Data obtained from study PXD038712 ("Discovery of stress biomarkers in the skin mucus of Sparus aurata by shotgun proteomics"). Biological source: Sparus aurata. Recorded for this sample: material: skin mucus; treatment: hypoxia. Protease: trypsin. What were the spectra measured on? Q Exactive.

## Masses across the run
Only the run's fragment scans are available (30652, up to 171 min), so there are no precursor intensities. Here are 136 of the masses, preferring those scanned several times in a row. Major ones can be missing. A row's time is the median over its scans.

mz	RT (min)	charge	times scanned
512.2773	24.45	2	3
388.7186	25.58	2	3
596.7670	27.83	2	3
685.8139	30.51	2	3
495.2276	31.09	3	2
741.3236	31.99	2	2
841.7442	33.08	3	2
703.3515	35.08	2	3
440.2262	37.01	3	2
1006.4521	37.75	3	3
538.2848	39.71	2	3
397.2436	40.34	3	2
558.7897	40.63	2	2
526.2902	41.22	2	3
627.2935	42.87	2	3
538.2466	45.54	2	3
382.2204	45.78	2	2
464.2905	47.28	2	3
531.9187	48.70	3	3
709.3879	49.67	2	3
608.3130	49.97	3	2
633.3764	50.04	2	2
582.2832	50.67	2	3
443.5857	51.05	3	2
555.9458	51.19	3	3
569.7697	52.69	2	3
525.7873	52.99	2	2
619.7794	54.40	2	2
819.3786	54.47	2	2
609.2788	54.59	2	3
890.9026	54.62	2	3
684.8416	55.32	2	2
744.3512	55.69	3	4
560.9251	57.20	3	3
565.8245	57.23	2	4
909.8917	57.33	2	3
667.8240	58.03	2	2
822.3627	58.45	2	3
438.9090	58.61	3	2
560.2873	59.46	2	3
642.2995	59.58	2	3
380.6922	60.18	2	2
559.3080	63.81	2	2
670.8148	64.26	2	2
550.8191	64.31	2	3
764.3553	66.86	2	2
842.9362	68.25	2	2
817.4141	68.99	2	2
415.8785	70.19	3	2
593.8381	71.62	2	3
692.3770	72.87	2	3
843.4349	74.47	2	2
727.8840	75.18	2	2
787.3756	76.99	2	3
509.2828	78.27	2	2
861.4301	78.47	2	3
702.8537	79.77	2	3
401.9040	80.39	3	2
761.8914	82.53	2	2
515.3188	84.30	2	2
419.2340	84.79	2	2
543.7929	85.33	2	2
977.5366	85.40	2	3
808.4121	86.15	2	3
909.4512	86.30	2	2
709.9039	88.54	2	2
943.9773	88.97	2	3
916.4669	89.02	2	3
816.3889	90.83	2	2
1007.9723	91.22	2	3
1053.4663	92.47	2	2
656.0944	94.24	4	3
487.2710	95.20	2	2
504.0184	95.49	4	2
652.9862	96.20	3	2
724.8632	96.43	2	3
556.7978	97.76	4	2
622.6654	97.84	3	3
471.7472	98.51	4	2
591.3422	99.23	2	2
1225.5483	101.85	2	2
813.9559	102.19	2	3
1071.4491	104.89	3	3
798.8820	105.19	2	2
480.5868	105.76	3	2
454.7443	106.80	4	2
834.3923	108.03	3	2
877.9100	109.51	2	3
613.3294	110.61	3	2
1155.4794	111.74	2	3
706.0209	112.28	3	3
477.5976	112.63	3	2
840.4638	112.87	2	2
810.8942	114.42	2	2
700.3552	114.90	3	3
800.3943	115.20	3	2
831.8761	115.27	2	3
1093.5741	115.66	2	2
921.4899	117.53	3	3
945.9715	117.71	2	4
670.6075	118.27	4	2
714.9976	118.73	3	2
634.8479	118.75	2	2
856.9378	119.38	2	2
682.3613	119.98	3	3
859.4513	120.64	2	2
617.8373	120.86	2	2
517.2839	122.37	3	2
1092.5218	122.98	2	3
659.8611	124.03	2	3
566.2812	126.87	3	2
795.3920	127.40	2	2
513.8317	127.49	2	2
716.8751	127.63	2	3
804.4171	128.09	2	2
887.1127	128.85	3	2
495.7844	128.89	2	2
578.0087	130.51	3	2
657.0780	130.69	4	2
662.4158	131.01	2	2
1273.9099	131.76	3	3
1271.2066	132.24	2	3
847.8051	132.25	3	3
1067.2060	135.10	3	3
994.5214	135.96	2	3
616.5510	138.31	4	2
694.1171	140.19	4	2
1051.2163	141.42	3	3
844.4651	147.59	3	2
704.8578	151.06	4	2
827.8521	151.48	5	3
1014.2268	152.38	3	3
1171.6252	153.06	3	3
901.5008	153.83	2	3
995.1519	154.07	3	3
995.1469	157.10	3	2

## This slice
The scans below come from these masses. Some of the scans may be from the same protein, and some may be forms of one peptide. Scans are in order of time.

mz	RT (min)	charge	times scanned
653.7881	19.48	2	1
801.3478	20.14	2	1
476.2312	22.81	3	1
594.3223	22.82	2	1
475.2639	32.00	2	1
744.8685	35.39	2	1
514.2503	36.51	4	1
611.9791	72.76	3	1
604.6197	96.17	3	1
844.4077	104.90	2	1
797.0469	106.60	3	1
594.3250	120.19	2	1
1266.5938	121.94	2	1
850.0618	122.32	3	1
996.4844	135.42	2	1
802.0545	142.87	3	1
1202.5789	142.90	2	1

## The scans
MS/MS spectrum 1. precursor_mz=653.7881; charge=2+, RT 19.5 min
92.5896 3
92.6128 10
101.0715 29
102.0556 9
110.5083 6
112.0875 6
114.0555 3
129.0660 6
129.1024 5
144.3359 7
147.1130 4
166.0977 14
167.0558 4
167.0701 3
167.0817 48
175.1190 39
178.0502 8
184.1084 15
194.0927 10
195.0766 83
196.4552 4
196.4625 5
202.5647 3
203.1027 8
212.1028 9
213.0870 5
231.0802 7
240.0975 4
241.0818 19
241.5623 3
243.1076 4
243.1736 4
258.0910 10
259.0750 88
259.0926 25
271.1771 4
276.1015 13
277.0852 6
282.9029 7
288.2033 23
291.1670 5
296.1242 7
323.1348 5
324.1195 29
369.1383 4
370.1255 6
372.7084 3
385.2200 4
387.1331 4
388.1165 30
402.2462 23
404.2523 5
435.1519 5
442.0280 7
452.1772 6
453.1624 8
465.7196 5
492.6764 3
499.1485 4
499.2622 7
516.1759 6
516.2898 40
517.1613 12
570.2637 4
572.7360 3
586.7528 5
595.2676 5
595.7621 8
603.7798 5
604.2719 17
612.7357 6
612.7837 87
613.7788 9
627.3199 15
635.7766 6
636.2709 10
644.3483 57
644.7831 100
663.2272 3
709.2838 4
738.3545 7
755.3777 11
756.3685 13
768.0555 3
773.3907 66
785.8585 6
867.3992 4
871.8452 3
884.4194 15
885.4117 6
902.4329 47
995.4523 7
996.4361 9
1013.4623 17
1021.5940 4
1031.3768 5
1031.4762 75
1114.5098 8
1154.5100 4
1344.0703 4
Suggested sequence: QM(ox)EEEQNNLR [confident]
Protein: Myosin-9 (MYH9, A0A671YFK1)
Peak identities: 101.0715 [a1] | 102.0556 [imm E] | 112.0875 [imm R-NH3] | 175.1190 [y1] | 212.1028 [b2-CH4SO] | 241.0818 [int. EE-H2O] | 243.1076 [int. QN] | 258.0910 [b2-H2O] | 259.0750 [b2-NH3] | 259.0926 [int. EE] | 271.1771 [y2-NH3] | 276.1015 [b2] | 277.0852 [int. M(ox)E] | 288.2033 [y2] | 385.2200 [y3-NH3] | 387.1331 [b3-H2O] | 388.1165 [b3-NH3] | 402.2462 [y3] | 499.2622 [y4-NH3] | 516.1759 [b4-H2O] | 516.2898 [y4] | 517.1613 [b4-NH3] | 627.3199 [y5-NH3] | 644.3483 [y5] | 644.7831 [parent-H2O++] | 663.2272 [b5] | 755.3777 [y6-H2O] | 756.3685 [y6-NH3] | 773.3907 [y6] | 884.4194 [y7-H2O] | 885.4117 [y7-NH3] | 902.4329 [y7] | 1013.4623 [y8-H2O] | 1031.4762 [y8] | 1114.5098 [y9-CH4SO]

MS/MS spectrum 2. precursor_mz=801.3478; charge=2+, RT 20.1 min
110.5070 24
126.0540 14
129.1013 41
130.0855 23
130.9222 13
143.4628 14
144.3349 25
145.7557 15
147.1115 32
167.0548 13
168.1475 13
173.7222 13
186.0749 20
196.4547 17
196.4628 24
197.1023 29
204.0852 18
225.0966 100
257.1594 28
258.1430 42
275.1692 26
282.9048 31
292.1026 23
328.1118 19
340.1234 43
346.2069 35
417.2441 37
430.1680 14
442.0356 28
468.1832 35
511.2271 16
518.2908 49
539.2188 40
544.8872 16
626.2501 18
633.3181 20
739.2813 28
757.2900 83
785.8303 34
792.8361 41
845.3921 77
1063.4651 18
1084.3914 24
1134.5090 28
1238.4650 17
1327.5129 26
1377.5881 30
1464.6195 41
Suggested sequence: HSDQASMPDDTAAQK [confident]
Protein: Myosin-9 (MYH9, A0A671YFK1)
Peak identities: 129.1013 [y1-H2O] | 130.0855 [y1-NH3] | 147.1115 [y1] | 197.1023 [a2] | 225.0966 [b2] | 257.1594 [y2-H2O] | 258.1430 [y2-NH3] | 275.1692 [y2] | 328.1118 [int. PDD] | 340.1234 [b3] | 346.2069 [y3] | 417.2441 [y4] | 468.1832 [b4] | 511.2271 [a5] | 518.2908 [y5] | 539.2188 [b5] | 626.2501 [b6] | 633.3181 [y6] | 739.2813 [b7-H2O] | 757.2900 [b7] | 792.8361 [parent-NH3++] | 845.3921 [y8] | 1063.4651 [y10] | 1084.3914 [b10] | 1134.5090 [y11] | 1238.4650 [b12-H2O] | 1327.5129 [b13] | 1377.5881 [y13] | 1464.6195 [y14]

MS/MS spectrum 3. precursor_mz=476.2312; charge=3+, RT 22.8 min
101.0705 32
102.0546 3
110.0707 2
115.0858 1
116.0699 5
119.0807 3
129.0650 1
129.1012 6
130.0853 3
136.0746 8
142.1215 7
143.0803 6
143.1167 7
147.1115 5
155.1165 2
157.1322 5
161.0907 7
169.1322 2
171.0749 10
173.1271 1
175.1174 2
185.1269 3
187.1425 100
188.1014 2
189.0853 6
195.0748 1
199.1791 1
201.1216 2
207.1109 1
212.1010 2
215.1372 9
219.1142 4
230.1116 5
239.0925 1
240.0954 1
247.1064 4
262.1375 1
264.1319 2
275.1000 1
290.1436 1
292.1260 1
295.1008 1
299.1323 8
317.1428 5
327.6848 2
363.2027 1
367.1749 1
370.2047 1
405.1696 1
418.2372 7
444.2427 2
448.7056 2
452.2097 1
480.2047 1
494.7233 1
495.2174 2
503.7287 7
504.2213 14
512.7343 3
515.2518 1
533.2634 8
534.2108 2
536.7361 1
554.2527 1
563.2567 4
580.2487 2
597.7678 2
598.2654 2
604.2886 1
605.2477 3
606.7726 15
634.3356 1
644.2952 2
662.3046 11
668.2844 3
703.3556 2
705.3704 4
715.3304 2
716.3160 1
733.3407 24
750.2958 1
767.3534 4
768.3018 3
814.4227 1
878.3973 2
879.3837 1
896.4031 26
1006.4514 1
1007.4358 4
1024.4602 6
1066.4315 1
Suggested sequence: TISTQYAEDRDK [confident]
Protein: Myosin-9 (MYH9, A0A671YFK1)
Peak identities: 101.0705 [imm Q] | 102.0546 [imm E] | 129.1012 [y1-H2O] | 130.0853 [y1-NH3] | 136.0746 [imm Y] | 147.1115 [y1] | 161.0907 [int. ST-CO] | 171.0749 [int. ST-H2O] | 173.1271 [int. IS-CO] | 187.1425 [a2] | 189.0853 [int. ST] | 201.1216 [int. IS] | 212.1010 [int. TQ-H2O] | 215.1372 [b2] | 230.1116 [int. TQ] | 262.1375 [y2] | 264.1319 [int. QY-CO] | 292.1260 [int. QY] | 299.1323 [int. STQ-H2O] | 317.1428 [int. STQ] | 367.1749 [y6++] | 418.2372 [y3] | 448.7056 [y7++] | 480.2047 [int. STQY] | 503.7287 [y8-H2O++] | 504.2213 [y8-NH3++] | 512.7343 [y8++] | 515.2518 [y4-H2O] | 533.2634 [y4] | 554.2527 [y9-H2O++] | 563.2567 [y9++] | 597.7678 [y10-H2O++] | 598.2654 [y10-NH3++] | 606.7726 [y10++] | 644.2952 [y5-H2O] | 662.3046 [y5] | 715.3304 [y6-H2O] | 716.3160 [y6-NH3] | 733.3407 [y6] | 878.3973 [y7-H2O] | 879.3837 [y7-NH3] | 896.4031 [y7] | 1006.4514 [y8-H2O] | 1007.4358 [y8-NH3] | 1024.4602 [y8]

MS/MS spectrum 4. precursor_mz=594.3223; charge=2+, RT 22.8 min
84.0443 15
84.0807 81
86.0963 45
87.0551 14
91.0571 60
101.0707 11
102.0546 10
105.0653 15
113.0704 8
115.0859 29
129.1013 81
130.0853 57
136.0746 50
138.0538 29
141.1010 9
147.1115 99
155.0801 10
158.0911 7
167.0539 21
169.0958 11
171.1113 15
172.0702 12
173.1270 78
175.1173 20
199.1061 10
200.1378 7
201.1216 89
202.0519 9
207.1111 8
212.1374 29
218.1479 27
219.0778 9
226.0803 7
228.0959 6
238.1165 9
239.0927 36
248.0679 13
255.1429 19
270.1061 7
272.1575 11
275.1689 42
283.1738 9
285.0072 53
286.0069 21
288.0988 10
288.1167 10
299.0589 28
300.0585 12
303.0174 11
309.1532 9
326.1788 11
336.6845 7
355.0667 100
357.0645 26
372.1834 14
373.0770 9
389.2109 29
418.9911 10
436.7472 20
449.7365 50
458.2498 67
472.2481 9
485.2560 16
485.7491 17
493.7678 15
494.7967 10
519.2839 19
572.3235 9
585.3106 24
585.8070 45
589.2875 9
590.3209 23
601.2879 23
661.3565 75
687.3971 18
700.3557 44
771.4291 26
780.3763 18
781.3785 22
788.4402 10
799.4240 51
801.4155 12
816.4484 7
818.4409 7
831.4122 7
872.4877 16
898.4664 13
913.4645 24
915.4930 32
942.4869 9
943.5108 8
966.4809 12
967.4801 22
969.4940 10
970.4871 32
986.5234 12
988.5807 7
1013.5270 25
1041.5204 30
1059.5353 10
Suggested sequence: LSRDEVVNGAK [confident]
Protein: Myosin-9 (MYH9, A0A671YFK1)
Peak identities: 84.0443 [imm E-H2O] | 84.0807 [imm K-NH3] | 86.0963 [imm L/I] | 87.0551 [imm N] | 102.0546 [imm E] | 129.1013 [y1-H2O] | 130.0853 [y1-NH3] | 147.1115 [y1] | 173.1270 [a2] | 200.1378 [y2-H2O] | 201.1216 [b2] | 218.1479 [y2] | 275.1689 [y3] | 372.1834 [y4-NH3] | 389.2109 [y4] | 472.2481 [b4] | 485.2560 [y9-H2O++] | 485.7491 [b9++] | 585.3106 [parent-H2O++] | 585.8070 [parent-NH3++] | 601.2879 [b5] | 700.3557 [b6] | 771.4291 [a7] | 799.4240 [b7] | 831.4122 [y8] | 913.4645 [b8] | 942.4869 [a9] | 969.4940 [y9-H2O] | 970.4871 [b9] | 1013.5270 [a10] | 1041.5204 [b10]

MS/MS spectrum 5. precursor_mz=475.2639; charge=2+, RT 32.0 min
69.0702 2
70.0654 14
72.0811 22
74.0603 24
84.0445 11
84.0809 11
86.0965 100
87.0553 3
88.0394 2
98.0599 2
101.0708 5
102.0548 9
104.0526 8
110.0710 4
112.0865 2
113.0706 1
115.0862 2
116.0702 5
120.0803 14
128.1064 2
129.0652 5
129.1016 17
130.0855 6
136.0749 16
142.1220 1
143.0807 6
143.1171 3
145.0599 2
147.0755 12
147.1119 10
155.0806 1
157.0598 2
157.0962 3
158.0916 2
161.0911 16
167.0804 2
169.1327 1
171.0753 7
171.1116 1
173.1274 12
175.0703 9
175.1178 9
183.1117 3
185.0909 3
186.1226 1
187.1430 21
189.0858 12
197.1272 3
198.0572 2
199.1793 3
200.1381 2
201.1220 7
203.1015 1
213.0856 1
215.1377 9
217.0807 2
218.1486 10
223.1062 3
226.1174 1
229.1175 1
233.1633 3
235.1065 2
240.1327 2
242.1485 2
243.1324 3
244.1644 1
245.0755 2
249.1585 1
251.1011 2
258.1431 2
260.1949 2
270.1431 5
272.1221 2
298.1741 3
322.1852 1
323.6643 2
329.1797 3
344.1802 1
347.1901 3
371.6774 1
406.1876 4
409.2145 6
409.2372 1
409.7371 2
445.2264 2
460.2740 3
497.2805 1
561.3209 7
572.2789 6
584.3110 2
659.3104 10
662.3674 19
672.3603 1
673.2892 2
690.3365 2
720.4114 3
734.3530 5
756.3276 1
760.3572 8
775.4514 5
Suggested sequence: SSITTLEAK [confident]
Protein: Myosin-9 (MYH9, A0A671YFK1)
Peak identities: 74.0603 [imm T] | 84.0445 [imm E-H2O] | 84.0809 [imm K-NH3] | 86.0965 [imm L/I] | 102.0548 [imm E] | 129.1016 [y1-H2O] | 130.0855 [y1-NH3] | 147.0755 [a2] | 147.1119 [y1] | 157.0598 [b2-H2O] | 175.0703 [b2] | 200.1381 [y2-H2O] | 201.1220 [y2-NH3] | 218.1486 [y2] | 270.1431 [b3-H2O] | 329.1797 [y3-H2O] | 344.1802 [int. TLE] | 347.1901 [y3] | 445.2264 [int. TTLE] | 460.2740 [y4] | 561.3209 [y5] | 662.3674 [y6] | 775.4514 [y7]
Looks chimeric with: TSTSYSFR (2+, m/z 474.73): 175.1178 [y1] | 189.0858 [b2] | 322.1852 [y2] | 409.2145 [y3] | 572.2789 [y4] | 659.3104 [y5] | 760.3572 [y6]

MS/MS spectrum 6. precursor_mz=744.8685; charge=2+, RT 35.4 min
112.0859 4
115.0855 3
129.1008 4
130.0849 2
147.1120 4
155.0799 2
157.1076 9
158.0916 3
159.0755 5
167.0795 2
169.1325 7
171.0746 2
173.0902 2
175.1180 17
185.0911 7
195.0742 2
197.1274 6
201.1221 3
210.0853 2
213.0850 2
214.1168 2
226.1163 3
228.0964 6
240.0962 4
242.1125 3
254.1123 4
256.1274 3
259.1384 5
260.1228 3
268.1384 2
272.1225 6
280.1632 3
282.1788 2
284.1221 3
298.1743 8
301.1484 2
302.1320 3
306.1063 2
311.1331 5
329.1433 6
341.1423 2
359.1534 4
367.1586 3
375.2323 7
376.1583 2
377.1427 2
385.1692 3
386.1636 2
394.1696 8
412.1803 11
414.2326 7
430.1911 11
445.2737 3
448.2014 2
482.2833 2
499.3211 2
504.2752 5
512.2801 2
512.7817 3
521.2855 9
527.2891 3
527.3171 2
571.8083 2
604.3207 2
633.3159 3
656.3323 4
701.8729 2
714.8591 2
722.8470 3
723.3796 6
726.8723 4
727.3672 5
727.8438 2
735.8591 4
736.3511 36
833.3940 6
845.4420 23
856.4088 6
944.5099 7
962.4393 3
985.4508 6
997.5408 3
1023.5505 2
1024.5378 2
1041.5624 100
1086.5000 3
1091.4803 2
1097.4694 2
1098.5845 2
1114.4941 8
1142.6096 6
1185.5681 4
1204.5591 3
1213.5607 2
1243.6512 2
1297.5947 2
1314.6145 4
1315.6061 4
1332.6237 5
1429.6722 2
Suggested sequence: RQLEEAEEEVTR [confident]
Protein: Myosin-9 (MYH9, A0A671YFK1)
Peak identities: 112.0859 [imm R-NH3] | 157.1076 [y1-H2O] | 158.0916 [y1-NH3] | 175.1180 [y1] | 259.1384 [y2-NH3] | 268.1384 [b2-NH3] | 375.2323 [y3] | 504.2752 [y4] | 527.2891 [b4] | 633.3159 [y5] | 656.3323 [b5] | 727.3672 [b6] | 735.8591 [parent-H2O++] | 736.3511 [parent-NH3++] | 833.3940 [y7] | 856.4088 [b7] | 962.4393 [y8] | 985.4508 [b8] | 1086.5000 [a9] | 1091.4803 [y9] | 1097.4694 [b9-NH3] | 1114.4941 [b9] | 1185.5681 [a10] | 1204.5591 [y10] | 1213.5607 [b10] | 1297.5947 [b11-NH3] | 1314.6145 [b11] | 1332.6237 [y11]

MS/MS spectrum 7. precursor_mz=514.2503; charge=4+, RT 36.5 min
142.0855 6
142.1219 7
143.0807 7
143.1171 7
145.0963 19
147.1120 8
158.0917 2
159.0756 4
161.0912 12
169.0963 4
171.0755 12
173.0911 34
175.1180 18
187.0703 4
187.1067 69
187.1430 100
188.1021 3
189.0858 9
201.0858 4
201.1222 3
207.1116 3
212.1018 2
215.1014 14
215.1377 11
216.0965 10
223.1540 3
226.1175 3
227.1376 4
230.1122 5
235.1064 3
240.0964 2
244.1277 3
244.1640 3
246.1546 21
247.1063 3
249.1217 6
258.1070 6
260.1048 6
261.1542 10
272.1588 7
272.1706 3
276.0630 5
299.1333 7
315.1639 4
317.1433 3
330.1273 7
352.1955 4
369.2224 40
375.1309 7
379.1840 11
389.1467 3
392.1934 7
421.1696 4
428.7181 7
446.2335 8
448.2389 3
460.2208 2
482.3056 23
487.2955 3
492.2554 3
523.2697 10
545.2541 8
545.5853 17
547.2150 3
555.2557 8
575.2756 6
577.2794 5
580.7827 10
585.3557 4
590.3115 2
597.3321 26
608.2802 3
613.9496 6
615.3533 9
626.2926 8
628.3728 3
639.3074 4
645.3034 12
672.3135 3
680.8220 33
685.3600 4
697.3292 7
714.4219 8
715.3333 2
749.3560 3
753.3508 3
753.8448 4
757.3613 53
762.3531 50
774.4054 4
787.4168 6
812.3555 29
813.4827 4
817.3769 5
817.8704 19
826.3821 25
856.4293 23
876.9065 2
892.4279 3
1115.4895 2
Relative to scan 3, this peptide measures about 627.30 Da heavier. The peaks in common include scan 3's b2. Shifted by that mass, divided by the ion's charge: that scan's y1 to 774.4054 (y7 here), y6++ to 680.8220 (y12++ here), y7++ to 762.3531 (y13++ here), y8++ to 826.3821 (y14++ here), y9++ to 876.9065 (y15++ here).
Suggested sequence: TISTQYAEDRDKAEAEAR [confident]
Protein: Myosin-9 (MYH9, A0A671YFK1)
Peak identities: 158.0917 [y1-NH3] | 175.1180 [y1] | 187.1430 [a2] | 188.1021 [y3++] | 215.1377 [b2] | 246.1546 [y2] | 299.1333 [int. STQ-H2O] | 315.1639 [int. DKA] | 317.1433 [int. STQ] | 446.2335 [y4] | 523.2697 [y9++] | 575.2756 [y5] | 580.7827 [y10++] | 613.9496 [y16+++] | 645.3034 [y11++] | 672.3135 [y12-NH3++] | 680.8220 [y12++] | 753.3508 [y13-H2O++] | 753.8448 [y13-NH3++] | 762.3531 [y13++] | 774.4054 [y7] | 817.3769 [y14-H2O++] | 817.8704 [y14-NH3++] | 826.3821 [y14++] | 876.9065 [y15++]
Looks chimeric with: DVDAAYMNK (2+, m/z 513.73): 147.1120 [y1] | 215.1014 [b2] | 261.1542 [y2] | 330.1273 [b3] | 392.1934 [y3] | 555.2557 [y4] | 626.2926 [y5] | 697.3292 [y6] | 812.3555 [y7]

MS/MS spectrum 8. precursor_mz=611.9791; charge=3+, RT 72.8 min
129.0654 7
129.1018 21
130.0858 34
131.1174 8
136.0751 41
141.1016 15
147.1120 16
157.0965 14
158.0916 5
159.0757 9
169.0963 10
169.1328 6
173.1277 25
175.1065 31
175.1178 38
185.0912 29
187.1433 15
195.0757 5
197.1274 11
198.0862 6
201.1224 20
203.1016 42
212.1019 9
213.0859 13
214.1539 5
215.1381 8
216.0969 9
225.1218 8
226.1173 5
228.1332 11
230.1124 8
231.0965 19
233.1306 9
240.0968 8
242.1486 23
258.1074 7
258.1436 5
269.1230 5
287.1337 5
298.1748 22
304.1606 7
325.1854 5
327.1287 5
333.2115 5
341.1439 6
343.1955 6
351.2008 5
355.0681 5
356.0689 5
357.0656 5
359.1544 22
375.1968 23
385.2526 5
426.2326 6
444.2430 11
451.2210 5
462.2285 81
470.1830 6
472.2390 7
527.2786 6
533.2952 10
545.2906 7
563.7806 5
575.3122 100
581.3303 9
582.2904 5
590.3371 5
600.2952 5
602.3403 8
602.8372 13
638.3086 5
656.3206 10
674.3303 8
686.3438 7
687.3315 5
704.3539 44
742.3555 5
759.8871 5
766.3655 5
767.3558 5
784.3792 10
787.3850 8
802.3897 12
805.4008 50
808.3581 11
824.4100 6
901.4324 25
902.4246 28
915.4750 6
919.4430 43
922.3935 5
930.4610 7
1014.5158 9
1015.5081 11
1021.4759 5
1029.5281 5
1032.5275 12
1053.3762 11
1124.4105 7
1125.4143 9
Suggested sequence: TTLQTEQLNTELSAER [confident]
Protein: Myosin-9 (MYH9, A0A671YFK1)
Peak identities: 158.0916 [y1-NH3] | 159.0757 [int. SA] | 173.1277 [int. LS-CO] | 175.1065 [a2] | 175.1178 [y1] | 185.0912 [b2-H2O] | 187.1433 [int. TL-CO] | 197.1274 [int. TL-H2O] | 198.0862 [int. NT-H2O] | 201.1224 [int. LS] | 203.1016 [b2] | 212.1019 [int. QT-H2O] | 213.0859 [int. TE-H2O] | 214.1539 [int. LQ-CO] | 215.1381 [int. TL] | 216.0969 [int. NT] | 228.1332 [int. LN] | 230.1124 [int. QT] | 231.0965 [int. TE] | 240.0968 [int. EQ-H2O] | 242.1486 [int. LQ] | 258.1074 [int. EQ] | 287.1337 [y2-NH3] | 298.1748 [b3-H2O] | 304.1606 [y2] | 325.1854 [int. TLQ-H2O] | 341.1439 [int. QTE-H2O] | 343.1955 [int. TLQ] | 359.1544 [int. QTE] | 375.1968 [y3] | 426.2326 [b4-H2O] | 444.2430 [b4] | 451.2210 [y8-H2O++] | 462.2285 [y4] | 472.2390 [int. LQTE] | 527.2786 [b5-H2O] | 545.2906 [b5] | 575.3122 [y5] | 656.3206 [b6-H2O] | 674.3303 [b6] | 686.3438 [y6-H2O] | 687.3315 [y6-NH3] | 704.3539 [y6] | 784.3792 [b7-H2O] | 787.3850 [y7-H2O] | 802.3897 [b7] | 805.4008 [y7] | 901.4324 [y8-H2O] | 902.4246 [y8-NH3] | 915.4750 [b8] | 919.4430 [y8] | 1014.5158 [y9-H2O] | 1015.5081 [y9-NH3] | 1032.5275 [y9]

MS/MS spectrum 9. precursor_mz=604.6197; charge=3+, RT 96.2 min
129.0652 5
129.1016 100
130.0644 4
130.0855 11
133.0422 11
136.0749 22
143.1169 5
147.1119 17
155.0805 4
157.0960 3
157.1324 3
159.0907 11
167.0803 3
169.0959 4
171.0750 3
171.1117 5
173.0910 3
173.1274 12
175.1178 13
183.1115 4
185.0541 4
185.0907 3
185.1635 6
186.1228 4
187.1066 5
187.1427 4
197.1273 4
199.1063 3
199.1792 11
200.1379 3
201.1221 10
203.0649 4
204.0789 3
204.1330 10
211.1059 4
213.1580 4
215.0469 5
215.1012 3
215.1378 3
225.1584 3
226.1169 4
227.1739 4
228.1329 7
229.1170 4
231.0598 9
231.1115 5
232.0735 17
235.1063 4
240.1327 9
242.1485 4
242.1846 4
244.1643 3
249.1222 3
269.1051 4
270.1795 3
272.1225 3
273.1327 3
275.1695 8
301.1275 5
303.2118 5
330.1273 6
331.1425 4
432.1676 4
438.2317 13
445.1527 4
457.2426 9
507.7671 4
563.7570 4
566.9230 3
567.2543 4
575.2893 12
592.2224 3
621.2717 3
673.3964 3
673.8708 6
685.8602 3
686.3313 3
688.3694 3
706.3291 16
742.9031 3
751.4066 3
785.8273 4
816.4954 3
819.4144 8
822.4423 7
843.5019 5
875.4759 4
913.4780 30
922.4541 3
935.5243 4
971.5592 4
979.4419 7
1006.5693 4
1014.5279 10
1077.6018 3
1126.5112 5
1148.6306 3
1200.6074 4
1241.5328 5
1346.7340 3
Suggested sequence: LKDDVDFC(cam)IMHYAGK [confident]
Protein: Myosin-9 (MYH9, A0A671YFK1)
Peak identities: 129.1016 [y1-H2O] | 130.0855 [y1-NH3] | 133.0422 [imm C(cam)] | 136.0749 [imm Y] | 147.1119 [y1] | 186.1228 [y2-H2O] | 187.1066 [y2-NH3] | 204.1330 [y2] | 211.1059 [y4-NH3++] | 225.1584 [b2-NH3] | 242.1846 [b2] | 275.1695 [y3] | 330.1273 [int. DDV] | 432.1676 [int. MHY] | 438.2317 [y4] | 445.1527 [int. DDVD] | 563.7570 [y9++] | 566.9230 [y14+++] | 567.2543 [y14+++ iso1] | 575.2893 [y5] | 621.2717 [y10++] | 686.3313 [b6] | 706.3291 [y6] | 785.8273 [y13++] | 819.4144 [y7] | 979.4419 [y8] | 1126.5112 [y9] | 1241.5328 [y10]
Looks chimeric with: AC(cam)VLGLWTPQQAEGKR (3+, m/z 605.32): 175.1178 [y1] | 232.0735 [b2] | 303.2118 [y2] | 331.1425 [b3] | 688.3694 [y6] | 913.4780 [y8] | 1014.5279 [y9] | 1200.6074 [y10]

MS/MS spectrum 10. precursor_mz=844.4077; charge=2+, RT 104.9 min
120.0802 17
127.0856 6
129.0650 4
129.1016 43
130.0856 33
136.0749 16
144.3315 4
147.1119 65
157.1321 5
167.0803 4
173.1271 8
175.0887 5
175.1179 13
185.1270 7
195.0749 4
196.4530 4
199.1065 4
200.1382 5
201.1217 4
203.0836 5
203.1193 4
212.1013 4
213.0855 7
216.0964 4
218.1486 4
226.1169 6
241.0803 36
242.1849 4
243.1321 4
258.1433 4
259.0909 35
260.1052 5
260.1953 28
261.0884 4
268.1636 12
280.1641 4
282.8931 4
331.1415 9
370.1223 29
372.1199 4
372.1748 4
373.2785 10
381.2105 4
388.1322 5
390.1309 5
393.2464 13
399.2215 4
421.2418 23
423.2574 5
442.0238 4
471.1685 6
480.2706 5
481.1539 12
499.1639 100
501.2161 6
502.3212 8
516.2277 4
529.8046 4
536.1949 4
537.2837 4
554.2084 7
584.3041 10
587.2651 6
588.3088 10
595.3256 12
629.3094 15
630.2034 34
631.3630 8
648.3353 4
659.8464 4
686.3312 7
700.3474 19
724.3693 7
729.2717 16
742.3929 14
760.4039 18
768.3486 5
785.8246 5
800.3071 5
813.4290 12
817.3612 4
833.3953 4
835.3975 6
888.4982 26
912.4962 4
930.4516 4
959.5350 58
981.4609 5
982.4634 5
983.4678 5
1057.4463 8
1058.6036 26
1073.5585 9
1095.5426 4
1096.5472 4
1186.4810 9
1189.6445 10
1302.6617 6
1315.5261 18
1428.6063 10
Suggested sequence: (pyro)-QEEEMVAKEEELIK [confident]
Protein: Myosin-9 (MYH9, A0A671YFK1)
Peak identities: 129.1016 [y1-H2O] | 130.0856 [y1-NH3] | 147.1119 [y1] | 200.1382 [int. AK] | 213.0855 [a2] | 241.0803 [b2] | 242.1849 [y2-H2O] | 243.1321 [int. EL] | 258.1433 [int. KE] | 259.0909 [int. EE] | 260.1953 [y2] | 261.0884 [int. EM] | 370.1223 [b3] | 372.1199 [int. EEM-H2O] | 372.1748 [int. EEL] | 373.2785 [y3] | 388.1322 [int. EEE] | 390.1309 [int. EEM] | 471.1685 [a4] | 480.2706 [y8++] | 481.1539 [b4-H2O] | 499.1639 [b4] | 501.2161 [int. EEEL] | 502.3212 [y4] | 516.2277 [int. KEEE] | 529.8046 [y9++] | 595.3256 [y10++] | 630.2034 [b5] | 631.3630 [y5] | 659.8464 [y11++] | 724.3693 [y12++] | 729.2717 [b6] | 742.3929 [y6-H2O] | 760.4039 [y6] | 800.3071 [b7] | 835.3975 [parent-H2O++] | 888.4982 [y7] | 959.5350 [y8] | 1057.4463 [b9] | 1058.6036 [y9] | 1186.4810 [b10] | 1189.6445 [y10] | 1315.5261 [b11] | 1428.6063 [b12]

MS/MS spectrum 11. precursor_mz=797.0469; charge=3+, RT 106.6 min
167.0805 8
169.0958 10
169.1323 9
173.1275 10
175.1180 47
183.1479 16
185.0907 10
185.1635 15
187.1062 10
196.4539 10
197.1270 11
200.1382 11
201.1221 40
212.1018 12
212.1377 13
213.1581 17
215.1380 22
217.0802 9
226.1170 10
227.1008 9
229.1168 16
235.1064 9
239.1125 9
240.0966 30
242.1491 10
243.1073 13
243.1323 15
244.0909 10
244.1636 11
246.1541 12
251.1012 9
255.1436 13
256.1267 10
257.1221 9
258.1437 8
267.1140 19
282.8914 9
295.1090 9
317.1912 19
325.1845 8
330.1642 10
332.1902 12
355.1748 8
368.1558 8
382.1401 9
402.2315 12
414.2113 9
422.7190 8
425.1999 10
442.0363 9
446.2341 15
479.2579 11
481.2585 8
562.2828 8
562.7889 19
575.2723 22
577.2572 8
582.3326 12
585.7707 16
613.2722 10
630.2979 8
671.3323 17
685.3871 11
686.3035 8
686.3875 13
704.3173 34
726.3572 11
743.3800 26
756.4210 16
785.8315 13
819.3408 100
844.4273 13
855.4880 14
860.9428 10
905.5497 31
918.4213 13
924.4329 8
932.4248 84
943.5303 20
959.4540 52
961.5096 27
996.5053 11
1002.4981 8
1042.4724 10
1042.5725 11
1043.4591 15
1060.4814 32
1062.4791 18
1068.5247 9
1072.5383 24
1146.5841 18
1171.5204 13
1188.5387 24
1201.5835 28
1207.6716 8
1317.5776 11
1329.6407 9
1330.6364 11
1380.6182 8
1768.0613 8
Suggested sequence: KMQQNITDLEQQLDEEEAAR [confident]
Protein: Myosin-9 (MYH9, A0A671YFK1)
Peak identities: 175.1180 [y1] | 197.1270 [int. IT-H2O] | 201.1221 [int. DL-CO] | 215.1380 [int. IT] | 217.0802 [int. TD] | 229.1168 [int. DL] | 242.1491 [int. QL] | 243.1073 [int. QN] | 243.1323 [int. LE] | 246.1541 [y2] | 257.1221 [int. QQ] | 317.1912 [y3] | 330.1642 [int. ITD] | 422.7190 [b7++] | 446.2341 [y4] | 575.2723 [y5] | 585.7707 [y10-H2O++] | 613.2722 [b5-NH3] | 630.2979 [b5] | 686.3035 [y6-H2O] | 704.3173 [y6] | 726.3572 [b6-NH3] | 743.3800 [b6] | 819.3408 [y7] | 844.4273 [b7] | 932.4248 [y8] | 959.4540 [b8] | 1042.4724 [y9-H2O] | 1043.4591 [y9-NH3] | 1060.4814 [y9] | 1072.5383 [b9] | 1171.5204 [y10-NH3] | 1188.5387 [y10] | 1201.5835 [b10] | 1317.5776 [y11] | 1329.6407 [b11] | 1330.6364 [b11 iso1]

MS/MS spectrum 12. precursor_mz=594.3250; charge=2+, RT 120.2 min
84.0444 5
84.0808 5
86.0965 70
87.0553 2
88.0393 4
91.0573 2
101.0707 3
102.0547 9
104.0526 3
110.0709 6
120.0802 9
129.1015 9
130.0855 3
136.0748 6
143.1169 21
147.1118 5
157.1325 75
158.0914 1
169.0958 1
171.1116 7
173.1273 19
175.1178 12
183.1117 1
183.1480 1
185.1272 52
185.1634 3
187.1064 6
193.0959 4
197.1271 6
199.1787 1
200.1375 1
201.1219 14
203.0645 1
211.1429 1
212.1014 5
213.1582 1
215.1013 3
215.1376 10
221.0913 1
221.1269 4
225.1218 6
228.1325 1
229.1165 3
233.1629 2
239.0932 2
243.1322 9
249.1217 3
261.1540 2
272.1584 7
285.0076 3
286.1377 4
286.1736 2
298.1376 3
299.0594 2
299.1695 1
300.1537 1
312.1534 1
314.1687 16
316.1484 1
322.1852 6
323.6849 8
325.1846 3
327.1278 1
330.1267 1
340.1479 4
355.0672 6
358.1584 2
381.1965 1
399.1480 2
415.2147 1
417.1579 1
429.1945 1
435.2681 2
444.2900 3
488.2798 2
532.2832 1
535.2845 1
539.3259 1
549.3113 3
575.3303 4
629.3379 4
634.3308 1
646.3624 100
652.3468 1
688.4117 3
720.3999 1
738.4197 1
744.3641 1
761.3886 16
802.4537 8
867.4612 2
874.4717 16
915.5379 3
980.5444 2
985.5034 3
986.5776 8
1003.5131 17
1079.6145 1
Suggested sequence: ALELDPNLFR [confident]
Protein: Myosin-9 (MYH9, A0A671YFK1)
Peak identities: 84.0444 [imm E-H2O] | 86.0965 [imm L/I] | 87.0553 [imm N] | 88.0393 [imm D] | 102.0547 [imm E] | 120.0802 [imm F] | 157.1325 [a2] | 158.0914 [y1-NH3] | 175.1178 [y1] | 185.1272 [b2] | 200.1375 [int. NL-CO] | 201.1219 [int. LD-CO] | 212.1014 [int. PN] | 215.1376 [int. LE-CO] | 225.1218 [int. LE-H2O] | 228.1325 [int. NL] | 229.1165 [int. LD] | 243.1322 [int. LE] | 286.1736 [a3] | 314.1687 [b3] | 322.1852 [y2] | 323.6849 [y5++] | 325.1846 [int. PNL] | 327.1278 [int. DPN] | 340.1479 [int. ELD-H2O] | 358.1584 [int. ELD] | 381.1965 [y6++] | 435.2681 [y3] | 532.2832 [y4-NH3] | 549.3113 [y4] | 629.3379 [y5-NH3] | 646.3624 [y5] | 744.3641 [y6-NH3] | 761.3886 [y6] | 874.4717 [y7] | 985.5034 [y8-H2O] | 1003.5131 [y8]

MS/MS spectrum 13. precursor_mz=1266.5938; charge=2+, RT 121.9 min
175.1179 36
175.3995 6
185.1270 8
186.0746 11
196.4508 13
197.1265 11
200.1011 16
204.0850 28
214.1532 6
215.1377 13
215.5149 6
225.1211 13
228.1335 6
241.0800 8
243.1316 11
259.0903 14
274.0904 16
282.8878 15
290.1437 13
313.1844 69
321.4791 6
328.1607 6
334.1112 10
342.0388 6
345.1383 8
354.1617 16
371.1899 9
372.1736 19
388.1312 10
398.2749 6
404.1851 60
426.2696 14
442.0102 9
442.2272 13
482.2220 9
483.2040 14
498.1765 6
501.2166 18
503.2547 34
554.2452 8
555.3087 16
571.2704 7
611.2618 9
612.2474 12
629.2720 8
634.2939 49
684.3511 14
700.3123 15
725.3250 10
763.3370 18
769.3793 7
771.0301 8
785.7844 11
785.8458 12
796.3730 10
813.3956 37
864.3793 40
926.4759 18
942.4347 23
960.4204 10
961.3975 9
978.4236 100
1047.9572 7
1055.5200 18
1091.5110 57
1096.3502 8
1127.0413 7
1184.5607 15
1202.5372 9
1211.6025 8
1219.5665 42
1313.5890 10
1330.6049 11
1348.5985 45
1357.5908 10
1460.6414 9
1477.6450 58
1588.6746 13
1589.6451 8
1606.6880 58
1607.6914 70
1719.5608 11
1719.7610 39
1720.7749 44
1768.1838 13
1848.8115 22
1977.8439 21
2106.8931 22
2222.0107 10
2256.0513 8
Suggested sequence: IAQLEEELEEEQINTEMVNDR [confident]
Protein: Myosin-9 (MYH9, A0A671YFK1)
Peak identities: 175.1179 [y1] | 185.1270 [b2] | 200.1011 [int. AQ] | 215.1377 [int. LE-CO] | 225.1211 [int. LE-H2O] | 228.1335 [int. IN] | 241.0800 [int. EE-H2O] | 243.1316 [int. LE] | 259.0903 [int. EE] | 290.1437 [y2] | 313.1844 [b3] | 345.1383 [int. NTE] | 354.1617 [int. LEE-H2O] | 371.1899 [int. QLE] | 372.1736 [int. LEE] | 388.1312 [int. EEE] | 398.2749 [a4] | 404.1851 [y3] | 426.2696 [b4] | 442.2272 [int. AQLE] | 501.2166 [int. LEEE] | 503.2547 [y4] | 555.3087 [b5] | 634.2939 [y5] | 684.3511 [b6] | 763.3370 [y6] | 796.3730 [b7-NH3] | 813.3956 [b7] | 864.3793 [y7] | 926.4759 [b8] | 960.4204 [y8-H2O] | 961.3975 [y8-NH3] | 978.4236 [y8] | 1055.5200 [b9] | 1091.5110 [y9] | 1184.5607 [b10] | 1202.5372 [y10-NH3] | 1219.5665 [y10] | 1313.5890 [b11] | 1330.6049 [y11-H2O] | 1348.5985 [y11] | 1477.6450 [y12] | 1588.6746 [y13-H2O] | 1589.6451 [y13-NH3] | 1606.6880 [y13] | 1607.6914 [y13 iso1] | 1719.7610 [y14] | 1720.7749 [y14 iso1] | 1848.8115 [y15] | 1977.8439 [y16] | 2106.8931 [y17]

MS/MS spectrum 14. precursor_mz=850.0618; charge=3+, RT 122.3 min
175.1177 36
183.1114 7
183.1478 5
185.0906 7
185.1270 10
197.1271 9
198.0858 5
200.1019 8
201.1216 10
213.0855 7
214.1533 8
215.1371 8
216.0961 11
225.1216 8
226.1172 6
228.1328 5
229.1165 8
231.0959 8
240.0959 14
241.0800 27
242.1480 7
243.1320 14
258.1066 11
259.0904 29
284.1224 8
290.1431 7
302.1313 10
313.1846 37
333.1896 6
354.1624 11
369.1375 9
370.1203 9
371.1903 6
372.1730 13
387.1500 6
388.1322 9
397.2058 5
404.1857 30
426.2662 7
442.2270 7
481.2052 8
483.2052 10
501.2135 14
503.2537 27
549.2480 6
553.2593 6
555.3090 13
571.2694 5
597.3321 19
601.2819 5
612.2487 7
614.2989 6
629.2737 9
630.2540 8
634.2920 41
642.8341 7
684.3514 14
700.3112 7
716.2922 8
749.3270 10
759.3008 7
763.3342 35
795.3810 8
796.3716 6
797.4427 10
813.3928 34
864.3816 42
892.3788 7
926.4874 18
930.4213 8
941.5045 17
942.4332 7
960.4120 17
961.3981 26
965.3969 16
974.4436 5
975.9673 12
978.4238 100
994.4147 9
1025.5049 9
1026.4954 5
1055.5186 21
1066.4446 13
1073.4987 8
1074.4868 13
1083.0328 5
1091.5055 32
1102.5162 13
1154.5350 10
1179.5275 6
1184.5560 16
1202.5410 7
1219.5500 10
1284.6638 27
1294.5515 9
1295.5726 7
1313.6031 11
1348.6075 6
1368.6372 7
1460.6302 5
Relative to scan 13, the neutral mass is about 15.99 Da heavier. Shared peaks include that scan's b7, b9, b10, b11, y1, y2, y3 and y4. Moved by the same mass: that scan's y8 to 994.4147.
Suggested sequence: IAQLEEELEEEQINTEM(ox)VNDR [confident]
Protein: Myosin-9 (MYH9, A0A671YFK1)
Peak identities: 175.1177 [y1] | 185.1270 [b2] | 290.1431 [y2] | 313.1846 [b3] | 354.1624 [int. LEE-H2O] | 369.1375 [int. EEQ-H2O] | 370.1203 [int. EEE-H2O] | 371.1903 [int. QLE] | 372.1730 [int. LEE] | 387.1500 [int. EEQ] | 388.1322 [int. EEE] | 404.1857 [y3] | 426.2662 [b4] | 442.2270 [int. AQLE] | 501.2135 [int. LEEE] | 503.2537 [y4] | 555.3090 [b5] | 684.3514 [b6] | 795.3810 [b7-H2O] | 796.3716 [b7-NH3] | 813.3928 [b7] | 930.4213 [y8-CH4SO] | 994.4147 [y8] | 1055.5186 [b9] | 1184.5560 [b10] | 1313.6031 [b11]

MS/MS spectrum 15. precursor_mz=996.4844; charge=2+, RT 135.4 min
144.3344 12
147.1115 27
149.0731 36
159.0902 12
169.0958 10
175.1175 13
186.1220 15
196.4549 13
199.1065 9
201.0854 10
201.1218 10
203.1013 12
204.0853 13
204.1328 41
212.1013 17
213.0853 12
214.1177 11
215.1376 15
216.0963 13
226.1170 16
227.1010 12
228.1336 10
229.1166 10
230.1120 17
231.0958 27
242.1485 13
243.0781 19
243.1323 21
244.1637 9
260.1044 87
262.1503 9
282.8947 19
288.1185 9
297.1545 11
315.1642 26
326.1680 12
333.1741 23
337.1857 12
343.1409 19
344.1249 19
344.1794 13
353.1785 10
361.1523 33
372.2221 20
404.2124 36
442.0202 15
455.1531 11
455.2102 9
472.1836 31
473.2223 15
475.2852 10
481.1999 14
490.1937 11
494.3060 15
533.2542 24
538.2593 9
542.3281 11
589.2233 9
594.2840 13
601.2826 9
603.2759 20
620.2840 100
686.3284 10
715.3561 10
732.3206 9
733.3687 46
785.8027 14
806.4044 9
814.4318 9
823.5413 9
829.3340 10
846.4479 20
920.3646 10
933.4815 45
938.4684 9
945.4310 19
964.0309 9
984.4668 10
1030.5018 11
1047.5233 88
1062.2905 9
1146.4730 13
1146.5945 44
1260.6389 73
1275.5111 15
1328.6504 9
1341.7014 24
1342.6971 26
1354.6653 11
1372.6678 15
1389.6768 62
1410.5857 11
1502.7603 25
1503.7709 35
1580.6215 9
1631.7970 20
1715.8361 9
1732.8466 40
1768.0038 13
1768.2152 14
Suggested sequence: MQTELENVNSLLSEAEGK [confident]
Protein: Myosin-9 (MYH9, A0A671YFK1)
Peak identities: 147.1115 [y1] | 186.1220 [y2-H2O] | 201.0854 [int. EA] | 201.1218 [int. SL] | 203.1013 [int. TE-CO] | 204.1328 [y2] | 212.1013 [int. QT-H2O] | 213.0853 [int. TE-H2O] | 214.1177 [int. NV] | 215.1376 [int. EL-CO] | 230.1120 [int. QT] | 231.0958 [int. TE] | 243.0781 [b2-NH3] | 243.1323 [int. EL] | 260.1044 [b2] | 288.1185 [int. SEA] | 315.1642 [y3-H2O] | 326.1680 [int. TEL-H2O] | 333.1741 [y3] | 343.1409 [b3-H2O] | 344.1249 [b3-NH3] | 344.1794 [int. TEL] | 361.1523 [b3] | 404.2124 [y4] | 472.1836 [b4-H2O] | 473.2223 [int. TELE] | 490.1937 [b4] | 533.2542 [y5] | 603.2759 [b5] | 620.2840 [y6] | 715.3561 [y7-H2O] | 732.3206 [b6] | 733.3687 [y7] | 829.3340 [b7-NH3] | 846.4479 [y8] | 933.4815 [y9] | 945.4310 [b8] | 1030.5018 [y10-NH3] | 1047.5233 [y10] | 1146.5945 [y11] | 1260.6389 [y12] | 1354.6653 [b12-H2O] | 1372.6678 [b12] | 1389.6768 [y13] | 1502.7603 [y14] | 1503.7709 [y14 iso1] | 1631.7970 [y15] | 1715.8361 [y16-NH3] | 1732.8466 [y16]

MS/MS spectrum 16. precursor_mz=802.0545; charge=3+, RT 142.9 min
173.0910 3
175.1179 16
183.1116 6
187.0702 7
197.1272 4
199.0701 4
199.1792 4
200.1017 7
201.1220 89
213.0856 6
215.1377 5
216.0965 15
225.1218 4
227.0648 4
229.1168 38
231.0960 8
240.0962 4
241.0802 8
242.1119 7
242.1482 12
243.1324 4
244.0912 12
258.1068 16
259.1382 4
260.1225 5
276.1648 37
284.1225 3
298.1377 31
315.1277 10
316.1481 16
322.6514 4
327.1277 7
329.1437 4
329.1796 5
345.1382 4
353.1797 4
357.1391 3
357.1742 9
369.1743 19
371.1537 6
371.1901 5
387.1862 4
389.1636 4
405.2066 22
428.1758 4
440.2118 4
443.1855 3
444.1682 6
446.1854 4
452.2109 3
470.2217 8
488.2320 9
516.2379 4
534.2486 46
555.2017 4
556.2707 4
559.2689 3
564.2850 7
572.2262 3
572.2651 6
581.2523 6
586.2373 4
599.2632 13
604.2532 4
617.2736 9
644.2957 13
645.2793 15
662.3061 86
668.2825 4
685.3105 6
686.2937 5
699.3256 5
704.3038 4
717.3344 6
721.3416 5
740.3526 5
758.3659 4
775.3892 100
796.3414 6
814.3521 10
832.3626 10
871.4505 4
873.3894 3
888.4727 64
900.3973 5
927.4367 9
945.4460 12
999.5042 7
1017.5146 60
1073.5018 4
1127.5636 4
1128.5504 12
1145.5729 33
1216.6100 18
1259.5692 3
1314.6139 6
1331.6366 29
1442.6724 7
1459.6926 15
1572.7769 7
Suggested sequence: DLSATESQLQDAQELLQEETR [confident]
Protein: Myosin-9 (MYH9, A0A671YFK1)
Peak identities: 173.0910 [int. AT] | 175.1179 [y1] | 187.0702 [int. DA] | 200.1017 [int. AQ] | 201.1220 [a2] | 213.0856 [int. TE-H2O] | 215.1377 [int. EL-CO] | 216.0965 [int. SQ] | 225.1218 [int. EL-H2O] | 229.1168 [b2] | 231.0960 [int. TE] | 240.0962 [int. QE-H2O] | 242.1119 [int. SAT-H2O] | 242.1482 [int. QL] | 243.1324 [int. EL] | 244.0912 [int. QD] | 258.1068 [int. QE] | 259.1382 [y2-NH3] | 260.1225 [int. SAT] | 276.1648 [y2] | 298.1377 [b3-H2O] | 315.1277 [int. QDA] | 316.1481 [b3] | 322.6514 [y5-H2O++] | 327.1277 [int. ESQ-H2O] | 329.1437 [int. AQE] | 329.1796 [int. SQL] | 345.1382 [int. ESQ] | 353.1797 [int. QEL-H2O] | 357.1742 [int. LQD] | 369.1743 [b4-H2O] | 371.1901 [int. QEL] | 387.1862 [b4] | 389.1636 [int. SATE] | 405.2066 [y3] | 443.1855 [int. QDAQ] | 444.1682 [int. DAQE] | 446.1854 [int. TESQ] | 470.2217 [b5-H2O] | 488.2320 [b5] | 516.2379 [y4-H2O] | 534.2486 [y4] | 564.2850 [y9-H2O++] | 599.2632 [b6-H2O] | 617.2736 [b6] | 644.2957 [y5-H2O] | 645.2793 [y5-NH3] | 662.3061 [y5] | 686.2937 [b7-H2O] | 704.3038 [b7] | 721.3416 [y12-H2O++] | 758.3659 [y6-NH3] | 775.3892 [y6] | 814.3521 [b8-H2O] | 832.3626 [b8] | 871.4505 [y7-NH3] | 888.4727 [y7] | 927.4367 [b9-H2O] | 945.4460 [b9] | 999.5042 [y8-H2O] | 1017.5146 [y8] | 1073.5018 [b10] | 1127.5636 [y9-H2O] | 1128.5504 [y9-NH3] | 1145.5729 [y9] | 1216.6100 [y10] | 1259.5692 [b12] | 1314.6139 [y11-NH3] | 1331.6366 [y11] | 1442.6724 [y12-NH3] | 1459.6926 [y12] | 1572.7769 [y13]

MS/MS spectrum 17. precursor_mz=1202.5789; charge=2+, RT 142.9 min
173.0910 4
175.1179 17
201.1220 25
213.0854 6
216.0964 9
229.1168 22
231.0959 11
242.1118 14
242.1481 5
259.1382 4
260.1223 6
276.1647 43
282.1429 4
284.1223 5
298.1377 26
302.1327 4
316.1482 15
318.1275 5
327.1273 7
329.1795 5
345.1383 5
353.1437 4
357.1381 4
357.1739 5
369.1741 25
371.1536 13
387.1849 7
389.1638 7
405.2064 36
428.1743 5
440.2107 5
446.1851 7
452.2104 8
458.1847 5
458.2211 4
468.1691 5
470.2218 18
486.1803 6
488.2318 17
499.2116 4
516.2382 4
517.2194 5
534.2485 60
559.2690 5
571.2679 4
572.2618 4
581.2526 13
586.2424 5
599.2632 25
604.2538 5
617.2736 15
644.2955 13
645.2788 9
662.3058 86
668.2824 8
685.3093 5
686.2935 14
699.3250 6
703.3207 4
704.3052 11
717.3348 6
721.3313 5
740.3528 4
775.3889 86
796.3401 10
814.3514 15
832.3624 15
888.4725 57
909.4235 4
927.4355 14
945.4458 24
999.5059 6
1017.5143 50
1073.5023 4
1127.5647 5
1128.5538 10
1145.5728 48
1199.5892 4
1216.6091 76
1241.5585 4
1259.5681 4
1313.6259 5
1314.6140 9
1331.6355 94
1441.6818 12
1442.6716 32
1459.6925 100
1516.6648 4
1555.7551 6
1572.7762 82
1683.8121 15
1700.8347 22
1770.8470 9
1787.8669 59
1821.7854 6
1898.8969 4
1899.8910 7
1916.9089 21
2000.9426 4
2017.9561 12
Same neutral mass as scan 16, at another charge and at about the same time. Shared peaks include scan 16's y6, y7, y8, y9, y10, y11, y12 and y13.
Suggested sequence: DLSATESQLQDAQELLQEETR [confident]
Protein: Myosin-9 (MYH9, A0A671YFK1)
Peak identities: 173.0910 [int. AT] | 175.1179 [y1] | 201.1220 [a2] | 213.0854 [int. TE-H2O] | 216.0964 [int. SQ] | 229.1168 [b2] | 231.0959 [int. TE] | 242.1118 [int. SAT-H2O] | 242.1481 [int. QL] | 259.1382 [y2-NH3] | 260.1223 [int. SAT] | 276.1647 [y2] | 284.1223 [int. ATE-H2O] | 298.1377 [b3-H2O] | 302.1327 [int. ATE] | 316.1482 [b3] | 318.1275 [int. TES] | 327.1273 [int. ESQ-H2O] | 329.1795 [int. SQL] | 345.1383 [int. ESQ] | 357.1739 [int. LQD] | 369.1741 [b4-H2O] | 387.1849 [b4] | 389.1638 [int. SATE] | 405.2064 [y3] | 446.1851 [int. TESQ] | 458.2211 [int. ESQL] | 470.2218 [b5-H2O] | 488.2318 [b5] | 516.2382 [y4-H2O] | 517.2194 [y4-NH3] | 534.2485 [y4] | 599.2632 [b6-H2O] | 617.2736 [b6] | 644.2955 [y5-H2O] | 645.2788 [y5-NH3] | 662.3058 [y5] | 686.2935 [b7-H2O] | 704.3052 [b7] | 775.3889 [y6] | 814.3514 [b8-H2O] | 832.3624 [b8] | 888.4725 [y7] | 927.4355 [b9-H2O] | 945.4458 [b9] | 999.5059 [y8-H2O] | 1017.5143 [y8] | 1073.5023 [b10] | 1127.5647 [y9-H2O] | 1128.5538 [y9-NH3] | 1145.5728 [y9] | 1199.5892 [y10-NH3] | 1216.6091 [y10] | 1241.5585 [b12-H2O] | 1259.5681 [b12] | 1313.6259 [y11-H2O] | 1314.6140 [y11-NH3] | 1331.6355 [y11] | 1441.6818 [y12-H2O] | 1442.6716 [y12-NH3] | 1459.6925 [y12] | 1516.6648 [b14] | 1555.7551 [y13-NH3] | 1572.7762 [y13] | 1683.8121 [y14-NH3] | 1700.8347 [y14] | 1770.8470 [y15-NH3] | 1787.8669 [y15] | 1898.8969 [y16-H2O] | 1899.8910 [y16-NH3] | 1916.9089 [y16] | 2000.9426 [y17-NH3] | 2017.9561 [y17]

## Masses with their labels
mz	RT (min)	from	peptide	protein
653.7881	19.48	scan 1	QM(ox)EEEQNNLR	MYH9
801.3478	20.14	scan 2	HSDQASMPDDTAAQK	MYH9
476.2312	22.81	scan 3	TISTQYAEDRDK	MYH9
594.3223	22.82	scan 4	LSRDEVVNGAK	MYH9
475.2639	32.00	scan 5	SSITTLEAK	MYH9
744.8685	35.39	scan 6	RQLEEAEEEVTR	MYH9
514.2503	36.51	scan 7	TISTQYAEDRDKAEAEAR	MYH9
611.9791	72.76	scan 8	TTLQTEQLNTELSAER	MYH9
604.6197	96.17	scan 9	LKDDVDFC(cam)IMHYAGK	MYH9
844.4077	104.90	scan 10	(pyro)-QEEEMVAKEEELIK	MYH9
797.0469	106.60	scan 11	KMQQNITDLEQQLDEEEAAR	MYH9
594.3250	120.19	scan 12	ALELDPNLFR	MYH9
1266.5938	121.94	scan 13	IAQLEEELEEEQINTEMVNDR	MYH9
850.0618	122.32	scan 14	IAQLEEELEEEQINTEM(ox)VNDR	MYH9
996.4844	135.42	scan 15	MQTELENVNSLLSEAEGK	MYH9
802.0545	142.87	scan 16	DLSATESQLQDAQELLQEETR	MYH9
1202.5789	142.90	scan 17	DLSATESQLQDAQELLQEETR	MYH9

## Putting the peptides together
- Scans 1, 2, 3, 4, 5, 6, 7, 8, 9, 10, 11, 12, 13, 14, 15, 16 and 17: 15 peptides of Myosin-9 (MYH9, A0A671YFK1). These scans cover residues 364-378, 567-581, 750-759, 847-860, 944-963, 1282-1299, 1306-1326, 1337-1346, 1459-1476, 1663-1673, 1735-1755, 1759-1774, 1811-1819 and 1881-1892 of its 1960 residues.